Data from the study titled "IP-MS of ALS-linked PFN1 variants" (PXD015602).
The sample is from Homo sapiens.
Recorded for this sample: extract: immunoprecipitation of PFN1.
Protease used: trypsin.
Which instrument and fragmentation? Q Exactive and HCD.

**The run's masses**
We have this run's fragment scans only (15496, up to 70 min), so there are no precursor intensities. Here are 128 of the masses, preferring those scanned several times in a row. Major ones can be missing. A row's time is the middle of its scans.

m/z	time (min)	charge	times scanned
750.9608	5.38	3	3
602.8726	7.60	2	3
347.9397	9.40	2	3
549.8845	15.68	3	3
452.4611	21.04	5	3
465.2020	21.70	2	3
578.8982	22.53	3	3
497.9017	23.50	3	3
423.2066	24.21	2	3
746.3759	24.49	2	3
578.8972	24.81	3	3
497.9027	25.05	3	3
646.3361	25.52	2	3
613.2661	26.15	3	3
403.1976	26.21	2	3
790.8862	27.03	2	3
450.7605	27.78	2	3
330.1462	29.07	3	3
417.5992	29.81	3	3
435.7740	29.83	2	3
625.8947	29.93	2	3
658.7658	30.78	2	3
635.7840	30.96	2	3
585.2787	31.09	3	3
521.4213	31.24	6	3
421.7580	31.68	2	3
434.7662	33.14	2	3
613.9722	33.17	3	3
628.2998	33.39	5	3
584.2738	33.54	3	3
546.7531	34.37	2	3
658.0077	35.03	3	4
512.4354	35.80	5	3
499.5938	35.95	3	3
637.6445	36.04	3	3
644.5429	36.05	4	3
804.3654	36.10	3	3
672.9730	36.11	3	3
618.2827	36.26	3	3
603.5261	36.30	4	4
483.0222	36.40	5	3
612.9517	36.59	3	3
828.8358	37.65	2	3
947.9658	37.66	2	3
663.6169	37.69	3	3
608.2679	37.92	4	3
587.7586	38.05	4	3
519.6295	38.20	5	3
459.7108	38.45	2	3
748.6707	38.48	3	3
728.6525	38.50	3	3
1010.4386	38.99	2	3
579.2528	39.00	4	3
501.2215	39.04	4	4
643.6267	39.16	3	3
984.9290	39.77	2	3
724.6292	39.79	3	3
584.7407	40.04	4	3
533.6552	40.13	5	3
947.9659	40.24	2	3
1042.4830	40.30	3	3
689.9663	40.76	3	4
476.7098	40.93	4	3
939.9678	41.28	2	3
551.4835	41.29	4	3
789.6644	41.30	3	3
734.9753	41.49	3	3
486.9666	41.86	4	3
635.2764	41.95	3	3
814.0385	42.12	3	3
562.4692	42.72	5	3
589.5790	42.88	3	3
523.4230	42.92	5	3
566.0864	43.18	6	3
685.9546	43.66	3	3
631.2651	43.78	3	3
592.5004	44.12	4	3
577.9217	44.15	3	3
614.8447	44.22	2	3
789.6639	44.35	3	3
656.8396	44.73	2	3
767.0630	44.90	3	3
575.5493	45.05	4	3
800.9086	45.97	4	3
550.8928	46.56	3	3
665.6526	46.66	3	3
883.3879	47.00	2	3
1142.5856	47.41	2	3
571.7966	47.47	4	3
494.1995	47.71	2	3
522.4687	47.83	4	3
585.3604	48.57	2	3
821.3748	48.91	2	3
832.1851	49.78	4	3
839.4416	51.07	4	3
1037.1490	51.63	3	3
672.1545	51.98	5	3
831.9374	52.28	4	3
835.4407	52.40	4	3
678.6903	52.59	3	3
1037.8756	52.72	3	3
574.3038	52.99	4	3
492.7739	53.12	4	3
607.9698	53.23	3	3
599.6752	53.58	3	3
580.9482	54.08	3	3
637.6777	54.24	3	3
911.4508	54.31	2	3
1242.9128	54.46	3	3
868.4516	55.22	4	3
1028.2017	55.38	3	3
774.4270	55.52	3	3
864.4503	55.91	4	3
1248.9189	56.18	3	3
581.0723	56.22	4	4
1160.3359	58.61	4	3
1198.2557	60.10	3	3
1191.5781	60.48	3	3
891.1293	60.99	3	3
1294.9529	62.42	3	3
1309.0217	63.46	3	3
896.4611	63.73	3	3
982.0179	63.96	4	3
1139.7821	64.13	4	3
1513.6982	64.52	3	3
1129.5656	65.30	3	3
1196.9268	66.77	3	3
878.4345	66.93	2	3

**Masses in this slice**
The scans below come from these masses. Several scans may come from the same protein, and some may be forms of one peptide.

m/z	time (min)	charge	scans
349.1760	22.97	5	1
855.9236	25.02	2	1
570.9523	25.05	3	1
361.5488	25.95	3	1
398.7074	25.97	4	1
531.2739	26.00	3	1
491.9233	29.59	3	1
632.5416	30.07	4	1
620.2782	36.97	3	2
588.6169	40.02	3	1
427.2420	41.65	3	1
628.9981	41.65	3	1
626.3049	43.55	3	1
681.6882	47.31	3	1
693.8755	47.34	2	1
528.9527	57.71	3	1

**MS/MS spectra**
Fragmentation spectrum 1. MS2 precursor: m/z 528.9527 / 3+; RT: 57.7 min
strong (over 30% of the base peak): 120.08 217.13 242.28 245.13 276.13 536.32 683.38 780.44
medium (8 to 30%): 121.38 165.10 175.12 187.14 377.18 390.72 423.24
Fragment matches: {"175.12": "y1", "423.24": "y3", "536.32": "y4", "683.38": "y5", "780.44": "y6", "390.72": "y6++", "276.13": "b2", "377.18": "b3", "217.13": "internal-PF-CO", "245.13": "internal-PF", "120.08": "F immonium"}
First choice: FQTIDLSPFLFTR
ID confidence: very high

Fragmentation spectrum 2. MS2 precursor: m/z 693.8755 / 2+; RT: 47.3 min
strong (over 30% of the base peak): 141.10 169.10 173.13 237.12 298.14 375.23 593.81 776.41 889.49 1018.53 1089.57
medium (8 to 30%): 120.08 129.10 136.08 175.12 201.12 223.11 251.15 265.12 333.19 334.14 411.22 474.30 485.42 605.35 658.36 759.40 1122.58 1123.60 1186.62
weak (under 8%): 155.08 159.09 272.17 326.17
Fragment matches: {"175.12": "y1", "375.23": "y3", "474.30": "y4", "605.35": "y5", "776.41": "y7", "889.49": "y8", "1018.53": "y9", "1089.57": "y10", "1186.62": "y11", "593.81": "y11++", "201.12": "b2", "173.13": "a2", "141.10": "internal-PA-CO", "169.10": "internal-PA", "298.14": "internal-PAE", "411.22": "internal-LPAE"}
First choice: SLPAELGNMVSLR
ID confidence: very high

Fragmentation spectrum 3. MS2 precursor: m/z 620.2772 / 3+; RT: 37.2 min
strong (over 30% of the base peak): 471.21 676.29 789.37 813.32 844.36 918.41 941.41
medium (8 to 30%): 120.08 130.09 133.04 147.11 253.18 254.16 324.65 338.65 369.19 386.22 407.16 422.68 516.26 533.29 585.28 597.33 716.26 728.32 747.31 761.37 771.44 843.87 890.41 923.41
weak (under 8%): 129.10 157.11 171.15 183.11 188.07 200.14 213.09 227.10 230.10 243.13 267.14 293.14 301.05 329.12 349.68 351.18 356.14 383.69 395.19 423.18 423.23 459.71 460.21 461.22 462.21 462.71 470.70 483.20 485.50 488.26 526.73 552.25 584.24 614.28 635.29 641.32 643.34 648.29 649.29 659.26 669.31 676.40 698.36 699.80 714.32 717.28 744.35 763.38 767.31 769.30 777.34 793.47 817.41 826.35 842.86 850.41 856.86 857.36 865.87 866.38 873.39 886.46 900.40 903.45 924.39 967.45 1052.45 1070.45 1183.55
Fragment matches: {"147.11": "y1", "813.32": "y6", "407.16": "y6++", "941.41": "y7", "471.21": "y7++", "649.29": "b5", "918.41": "b8", "459.71": "b8++", "856.86": "b14++", "129.10": "y1-H2O", "130.09": "y1-NH3", "923.41": "y7-H2O", "924.39": "y7-NH3", "900.40": "b8-H2O", "200.14": "a2", "614.28": "precursor-H2O+++", "120.08": "F immonium", "133.04": "C(cam) immonium", "460.21": "b8++ isotope", "857.36": "b14++ isotope"}
First choice: VQHHM[Oxidation]APTKDEFDC[Carbamidomethyl]K
ID confidence: very low

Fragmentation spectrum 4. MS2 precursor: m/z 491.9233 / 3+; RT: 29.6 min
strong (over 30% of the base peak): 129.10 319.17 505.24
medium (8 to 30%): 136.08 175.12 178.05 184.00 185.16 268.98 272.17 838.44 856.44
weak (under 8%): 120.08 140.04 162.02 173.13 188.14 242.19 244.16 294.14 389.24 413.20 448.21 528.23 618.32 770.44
Fragment matches: {"175.12": "y1", "319.17": "y3", "448.21": "y4", "505.24": "y5", "618.32": "y6", "242.19": "b2", "856.44": "b8", "838.44": "b8-H2O", "413.20": "internal-PSVE", "528.23": "internal-PSVED"}
First choice: KIPSVEDSLGEGSR
ID confidence: high

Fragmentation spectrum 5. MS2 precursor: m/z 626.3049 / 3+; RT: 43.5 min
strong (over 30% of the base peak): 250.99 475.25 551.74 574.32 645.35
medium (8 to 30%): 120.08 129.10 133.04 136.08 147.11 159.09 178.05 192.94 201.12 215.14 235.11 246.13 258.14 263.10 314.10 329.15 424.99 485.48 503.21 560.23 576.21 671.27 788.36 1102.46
Fragment matches: {"147.11": "y1", "475.25": "y4", "574.32": "y5", "645.35": "y6", "329.15": "b3", "576.21": "b5", "788.36": "b7", "129.10": "y1-H2O", "258.14": "y2-H2O", "215.14": "internal-TL", "133.04": "C(cam) immonium"}
First choice: QEASC[Carbamidomethyl]LVDDTLAVAQEK
ID confidence: high

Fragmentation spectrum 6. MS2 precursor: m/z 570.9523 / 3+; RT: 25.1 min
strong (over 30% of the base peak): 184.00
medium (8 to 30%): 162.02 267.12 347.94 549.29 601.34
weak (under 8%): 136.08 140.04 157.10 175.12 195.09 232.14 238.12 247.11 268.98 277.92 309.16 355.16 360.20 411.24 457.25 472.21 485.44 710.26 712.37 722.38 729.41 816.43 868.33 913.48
Fragment matches: {"175.12": "y1", "232.14": "y2", "360.20": "y3", "601.34": "y6", "816.43": "y8", "913.48": "y9", "457.25": "y9++", "472.21": "b5"}
First choice: VADADPASAPSQGALQGR
ID confidence: high

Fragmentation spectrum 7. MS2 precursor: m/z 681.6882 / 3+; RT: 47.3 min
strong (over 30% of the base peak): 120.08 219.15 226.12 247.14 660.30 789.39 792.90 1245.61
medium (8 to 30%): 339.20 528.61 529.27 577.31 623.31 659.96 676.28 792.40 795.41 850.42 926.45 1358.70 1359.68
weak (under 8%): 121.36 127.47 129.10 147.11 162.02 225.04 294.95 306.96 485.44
Fragment matches: {"577.31": "y5", "789.39": "y7", "926.45": "y8", "1245.61": "y11", "623.31": "y11++", "1358.70": "y12", "792.40": "y14++", "247.14": "b2", "219.15": "a2", "226.12": "internal-PQ", "339.20": "internal-PQI", "120.08": "F immonium", "792.90": "y14++ isotope"}
First choice: FVVNPQIFTAHPDTMLGR
ID confidence: high

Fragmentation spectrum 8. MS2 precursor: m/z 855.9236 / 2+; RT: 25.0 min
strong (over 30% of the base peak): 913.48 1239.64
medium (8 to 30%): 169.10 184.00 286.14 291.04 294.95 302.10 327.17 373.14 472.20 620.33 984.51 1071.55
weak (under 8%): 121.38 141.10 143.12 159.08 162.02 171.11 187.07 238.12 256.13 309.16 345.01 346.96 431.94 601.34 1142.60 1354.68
Same neutral mass as scan 6, at another charge and at about the same time. Recurring here: scan 6's b5, y6 and y9.
Fragment matches: {"601.34": "y6", "913.48": "y9", "984.51": "y10", "1071.55": "y11", "1142.60": "y12", "1239.64": "y13", "620.33": "y13++", "1354.68": "y14", "171.11": "b2", "286.14": "b3", "472.20": "b5", "143.12": "a2", "141.10": "internal-PA-CO", "159.08": "internal-AS", "169.10": "internal-PA", "187.07": "internal-AD", "238.12": "internal-PAS-H2O", "256.13": "internal-PAS", "302.10": "internal-DAD", "327.17": "internal-PASA", "373.14": "internal-ADAD"}
First choice: VADADPASAPSQGALQGR
ID confidence: very high

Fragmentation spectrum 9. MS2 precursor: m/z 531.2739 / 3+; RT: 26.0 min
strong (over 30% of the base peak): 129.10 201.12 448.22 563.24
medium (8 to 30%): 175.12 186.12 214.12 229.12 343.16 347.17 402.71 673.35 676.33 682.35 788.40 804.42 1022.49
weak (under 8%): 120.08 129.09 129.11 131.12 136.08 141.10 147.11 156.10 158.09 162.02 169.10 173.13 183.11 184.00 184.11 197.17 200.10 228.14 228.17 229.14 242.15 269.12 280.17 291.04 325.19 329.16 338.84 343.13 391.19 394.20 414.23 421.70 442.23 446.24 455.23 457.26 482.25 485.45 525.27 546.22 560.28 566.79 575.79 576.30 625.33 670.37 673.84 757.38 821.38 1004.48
Fragment matches: {"175.12": "y1", "391.19": "y3", "448.22": "y4", "563.24": "y5", "676.33": "y6", "804.42": "y7", "402.71": "y7++", "1022.49": "y8", "575.79": "y9++", "625.33": "y10++", "682.35": "y11++", "455.23": "y11+++", "229.12": "b2", "343.16": "b3", "442.23": "b4", "788.40": "b6", "158.09": "y1-NH3", "394.20": "y7-NH3++", "1004.48": "y8-H2O", "566.79": "y9-H2O++", "673.35": "y11-H2O++", "673.84": "y11-NH3++", "201.12": "a2", "414.23": "a4", "525.27": "precursor-H2O+++", "186.12": "internal-NV-CO", "214.12": "internal-NV", "228.14": "internal-IN", "228.17": "internal-VK", "347.17": "internal-KW[Dioxidation]", "446.24": "internal-VKW[Dioxidation]", "560.28": "internal-NVKW[Dioxidation]", "129.11": "R immonium", "576.30": "y9++ isotope"}
First choice: DINVKW[Dioxidation]KIDGSER
ID confidence: high

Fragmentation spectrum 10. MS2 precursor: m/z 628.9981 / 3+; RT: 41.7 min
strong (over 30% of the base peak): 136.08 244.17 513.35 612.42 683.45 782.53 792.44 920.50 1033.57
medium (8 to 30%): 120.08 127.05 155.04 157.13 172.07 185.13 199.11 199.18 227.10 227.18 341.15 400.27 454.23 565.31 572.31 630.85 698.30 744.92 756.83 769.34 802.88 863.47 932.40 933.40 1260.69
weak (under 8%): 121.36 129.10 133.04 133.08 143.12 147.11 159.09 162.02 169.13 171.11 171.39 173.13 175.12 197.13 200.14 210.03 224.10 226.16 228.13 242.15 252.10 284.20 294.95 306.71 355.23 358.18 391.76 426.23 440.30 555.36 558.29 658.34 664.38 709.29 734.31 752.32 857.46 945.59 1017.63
Fragment matches: {"147.11": "y1", "244.17": "y2", "400.27": "y3", "513.35": "y4", "612.42": "y5", "306.71": "y5++", "683.45": "y6", "782.53": "y7", "391.76": "y7++", "945.59": "y8", "1260.69": "y11", "630.85": "y11++", "857.46": "y15++", "172.07": "b2", "129.10": "y1-H2O", "226.16": "y2-H2O", "155.04": "b2-NH3", "252.10": "b3-NH3", "143.12": "internal-VA-CO", "171.11": "internal-VA", "199.11": "internal-PE-CO", "200.14": "internal-NI-CO", "227.10": "internal-PE", "228.13": "internal-NI", "284.20": "internal-AVI", "341.15": "internal-NPE", "440.30": "internal-AVIR", "454.23": "internal-PENI", "698.30": "internal-PENIED", "136.08": "Y immonium"}
First choice: GNPENIEDAYVAVIRPK
ID confidence: very high

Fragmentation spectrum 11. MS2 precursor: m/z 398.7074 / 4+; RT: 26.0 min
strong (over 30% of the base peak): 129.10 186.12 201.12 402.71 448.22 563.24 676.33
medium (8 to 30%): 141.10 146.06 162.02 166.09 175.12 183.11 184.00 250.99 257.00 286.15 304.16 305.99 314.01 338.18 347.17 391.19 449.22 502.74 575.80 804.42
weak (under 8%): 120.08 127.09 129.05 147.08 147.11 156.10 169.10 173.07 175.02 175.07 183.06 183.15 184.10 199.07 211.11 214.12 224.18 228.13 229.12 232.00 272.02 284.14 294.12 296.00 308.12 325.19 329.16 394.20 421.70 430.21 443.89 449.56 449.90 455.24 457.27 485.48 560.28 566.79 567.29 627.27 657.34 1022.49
The same neutral mass as scan 9, in a different charge state and at about the same time. The peaks in common include scan 9's y4, y5, y6, y7, y7++, y8, y9++ and y11+++.
Fragment matches: {"175.12": "y1", "304.16": "y2", "391.19": "y3", "448.22": "y4", "563.24": "y5", "676.33": "y6", "804.42": "y7", "402.71": "y7++", "1022.49": "y8", "575.80": "y9++", "455.24": "y11+++", "229.12": "b2", "286.15": "y2-H2O", "430.21": "y4-H2O", "502.74": "y8-H2O++", "566.79": "y9-H2O++", "211.11": "b2-H2O", "201.12": "a2", "394.20": "precursor-H2O++++", "186.12": "internal-NV-CO", "214.12": "internal-NV", "228.13": "internal-IN", "347.17": "internal-KW[Dioxidation]", "560.28": "internal-NVKW[Dioxidation]", "567.29": "y9-H2O++ isotope"}
First choice: DINVKW[Dioxidation]KIDGSER
ID confidence: high

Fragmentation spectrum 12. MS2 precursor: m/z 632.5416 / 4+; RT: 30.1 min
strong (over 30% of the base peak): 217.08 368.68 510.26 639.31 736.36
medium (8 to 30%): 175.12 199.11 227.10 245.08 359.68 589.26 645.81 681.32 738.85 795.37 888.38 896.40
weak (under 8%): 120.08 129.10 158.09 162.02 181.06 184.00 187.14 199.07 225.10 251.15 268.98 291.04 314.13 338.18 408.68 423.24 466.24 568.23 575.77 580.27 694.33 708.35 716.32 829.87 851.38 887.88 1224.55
Fragment matches: {"175.12": "y1", "423.24": "y3", "510.26": "y4", "639.31": "y5", "736.36": "y6", "368.68": "y6++", "851.38": "y7", "245.08": "b2", "568.23": "b5", "681.32": "b6", "896.40": "b8", "589.26": "b11++", "645.81": "b12++", "795.37": "b15++", "158.09": "y1-NH3", "359.68": "y6-H2O++", "829.87": "b16-H2O++", "887.88": "b17-NH3++", "217.08": "a2", "199.11": "internal-PE-CO", "225.10": "internal-SH", "227.10": "internal-PE", "251.15": "internal-HL", "314.13": "internal-PES", "338.18": "internal-SHL", "466.24": "internal-SHLQ", "120.08": "F immonium", "888.38": "b17-NH3++ isotope"}
First choice: DEVSHLQSGSHLANNSDPESTFR
ID confidence: very high

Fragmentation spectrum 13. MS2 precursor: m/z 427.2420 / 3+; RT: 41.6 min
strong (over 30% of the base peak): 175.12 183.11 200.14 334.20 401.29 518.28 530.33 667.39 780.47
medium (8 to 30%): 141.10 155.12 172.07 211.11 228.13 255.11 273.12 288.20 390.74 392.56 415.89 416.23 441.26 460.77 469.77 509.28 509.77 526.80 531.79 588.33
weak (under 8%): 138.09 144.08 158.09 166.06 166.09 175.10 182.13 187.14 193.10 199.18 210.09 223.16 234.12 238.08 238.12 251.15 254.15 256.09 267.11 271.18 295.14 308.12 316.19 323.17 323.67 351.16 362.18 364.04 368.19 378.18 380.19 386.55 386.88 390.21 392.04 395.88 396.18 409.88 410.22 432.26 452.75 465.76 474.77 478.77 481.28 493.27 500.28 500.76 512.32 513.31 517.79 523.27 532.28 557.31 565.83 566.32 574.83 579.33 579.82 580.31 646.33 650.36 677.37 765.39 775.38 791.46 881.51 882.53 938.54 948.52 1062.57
Fragment matches: {"175.12": "y1", "288.20": "y2", "401.29": "y3", "530.33": "y4", "667.39": "y5", "334.20": "y5++", "780.47": "y6", "390.74": "y6++", "881.51": "y7", "441.26": "y7++", "938.54": "y8", "469.77": "y8++", "526.80": "y9++", "228.13": "b2", "158.09": "y1-NH3", "271.18": "y2-NH3", "512.32": "y4-H2O", "650.36": "y5-NH3", "432.26": "y7-H2O++", "460.77": "y8-H2O++", "517.79": "y9-H2O++", "518.28": "y9-NH3++", "574.83": "y10-NH3++", "211.11": "b2-NH3", "200.14": "a2", "144.08": "internal-NG-CO", "172.07": "internal-NG", "223.16": "internal-LH-CO", "251.15": "internal-LH", "255.11": "internal-NGT-H2O", "267.11": "internal-HE", "273.12": "internal-NGT", "362.18": "internal-LHE-H2O", "380.19": "internal-LHE"}
First choice: NLNGTLHELLR
ID confidence: very high

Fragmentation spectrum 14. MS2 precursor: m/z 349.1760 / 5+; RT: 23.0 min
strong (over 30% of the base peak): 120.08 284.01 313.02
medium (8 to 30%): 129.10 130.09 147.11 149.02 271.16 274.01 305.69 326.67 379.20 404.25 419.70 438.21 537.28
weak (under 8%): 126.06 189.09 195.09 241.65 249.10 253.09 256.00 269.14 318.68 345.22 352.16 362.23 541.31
Fragment matches: {"147.11": "y1", "404.25": "y4", "541.31": "y5", "271.16": "y5++", "379.20": "y7++", "438.21": "b4", "537.28": "b5", "269.14": "b5++", "318.68": "b6++", "419.70": "b8++", "129.10": "y1-H2O", "130.09": "y1-NH3", "326.67": "y6-H2O++", "195.09": "internal-HG", "253.09": "internal-DH", "352.16": "internal-DHV", "120.08": "F immonium"}
First choice: GKDHVVSDFSEHGSLK
ID confidence: very high

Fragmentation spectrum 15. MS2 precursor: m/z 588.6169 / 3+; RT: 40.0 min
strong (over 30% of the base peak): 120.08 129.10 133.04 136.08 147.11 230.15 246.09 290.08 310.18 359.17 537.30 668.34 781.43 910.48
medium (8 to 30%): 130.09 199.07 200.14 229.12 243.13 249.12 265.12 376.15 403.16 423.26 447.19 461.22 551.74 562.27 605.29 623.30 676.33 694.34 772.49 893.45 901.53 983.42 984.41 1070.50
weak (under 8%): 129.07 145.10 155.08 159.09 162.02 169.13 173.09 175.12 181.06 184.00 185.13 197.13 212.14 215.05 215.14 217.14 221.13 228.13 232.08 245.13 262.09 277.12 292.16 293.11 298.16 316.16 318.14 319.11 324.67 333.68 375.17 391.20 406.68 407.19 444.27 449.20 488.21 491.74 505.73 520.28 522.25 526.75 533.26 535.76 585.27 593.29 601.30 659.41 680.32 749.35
Fragment matches: {"147.11": "y1", "310.18": "y2", "423.26": "y3", "537.30": "y4", "668.34": "y5", "781.43": "y6", "910.48": "y7", "1070.50": "y8", "535.76": "y8++", "230.15": "b2", "522.25": "b4", "623.30": "b5", "694.34": "b6", "983.42": "b8", "129.10": "y1-H2O", "130.09": "y1-NH3", "292.16": "y2-H2O", "520.28": "y4-NH3", "893.45": "y7-NH3", "526.75": "y8-H2O++", "562.27": "y9-H2O++", "212.14": "b2-H2O", "605.29": "b5-H2O", "676.33": "b6-H2O", "145.10": "internal-TA-CO", "155.08": "internal-TA-H2O", "173.09": "internal-TA", "200.14": "internal-NI-CO", "215.14": "internal-EL-CO", "228.13": "internal-NI", "232.08": "internal-AC[Carbamidomethyl]", "243.13": "internal-EL", "246.09": "internal-MN", "262.09": "internal-C[Carbamidomethyl]E-CO", "265.12": "internal-YT", "290.08": "internal-C[Carbamidomethyl]E", "293.11": "internal-EY", "359.17": "internal-LMN", "391.20": "internal-NIY", "403.16": "internal-C[Carbamidomethyl]EL", "488.21": "internal-ELMN", "133.04": "C(cam) immonium", "136.08": "Y immonium"}
First choice: TKEYTAC[Carbamidomethyl]ELMNIYK
ID confidence: very high

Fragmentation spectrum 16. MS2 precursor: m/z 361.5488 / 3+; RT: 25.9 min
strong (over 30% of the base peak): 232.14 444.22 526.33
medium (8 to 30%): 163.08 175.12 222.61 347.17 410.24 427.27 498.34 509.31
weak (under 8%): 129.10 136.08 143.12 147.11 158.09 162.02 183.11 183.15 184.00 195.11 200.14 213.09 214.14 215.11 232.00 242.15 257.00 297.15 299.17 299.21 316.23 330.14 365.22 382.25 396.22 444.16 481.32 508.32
Fragment matches: {"175.12": "y1", "232.14": "y2", "347.17": "y3", "444.22": "y4", "222.61": "y4++", "299.21": "b3", "427.27": "b4", "214.14": "b4++", "526.33": "b5", "158.09": "y1-NH3", "215.11": "y2-NH3", "330.14": "y3-NH3", "410.24": "b4-NH3", "508.32": "b5-H2O", "509.31": "b5-NH3", "498.34": "a5", "213.09": "internal-PD", "242.15": "internal-IQ", "299.17": "internal-GIQ"}
First choice: KGIQVLPDGR
ID confidence: very high

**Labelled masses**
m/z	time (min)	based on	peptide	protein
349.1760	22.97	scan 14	GKDHVVSDFSEHGSLK	ALDH18A1
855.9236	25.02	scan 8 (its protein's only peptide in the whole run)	VADADPASAPSQGALQGR	RAB34 (rests on one peptide)
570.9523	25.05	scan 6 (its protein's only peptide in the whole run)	VADADPASAPSQGALQGR	RAB34 (rests on one peptide)
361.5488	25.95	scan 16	KGIQVLPDGR	CNOT2
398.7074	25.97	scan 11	DINVKW[Dioxidation]KIDGSER	-
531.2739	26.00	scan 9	DINVKW[Dioxidation]KIDGSER	-
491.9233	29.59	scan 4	KIPSVEDSLGEGSR	TNKS1BP1
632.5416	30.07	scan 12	DEVSHLQSGSHLANNSDPESTFR	SEC16A
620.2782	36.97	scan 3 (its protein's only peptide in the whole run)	VQHHM[Oxidation]APTKDEFDC[Carbamidomethyl]K (only a guess)	F8, if the peptide is right (rests on one peptide)
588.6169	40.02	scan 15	TKEYTAC[Carbamidomethyl]ELMNIYK	FARSB
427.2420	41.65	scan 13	NLNGTLHELLR	ALDH18A1
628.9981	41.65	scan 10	GNPENIEDAYVAVIRPK	KRIT1
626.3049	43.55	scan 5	QEASC[Carbamidomethyl]LVDDTLAVAQEK	KCTD20
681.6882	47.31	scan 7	FVVNPQIFTAHPDTMLGR	KCTD20
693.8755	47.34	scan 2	SLPAELGNMVSLR	CNOT6 (or a close relative)
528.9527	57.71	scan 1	FQTIDLSPFLFTR	FOXRED1

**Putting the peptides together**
- Scans 5 and 7: 2 peptides of BTB/POZ domain-containing protein KCTD20 (KCTD20, Q7Z5Y7). These scans cover residues 15-31 and 128-145 of its 419 residues.
- Scans 13 and 14: 2 peptides of Delta-1-pyrroline-5-carboxylate synthase (ALDH18A1, P54886). These scans cover residues 202-212 and 766-781 of its 795 residues.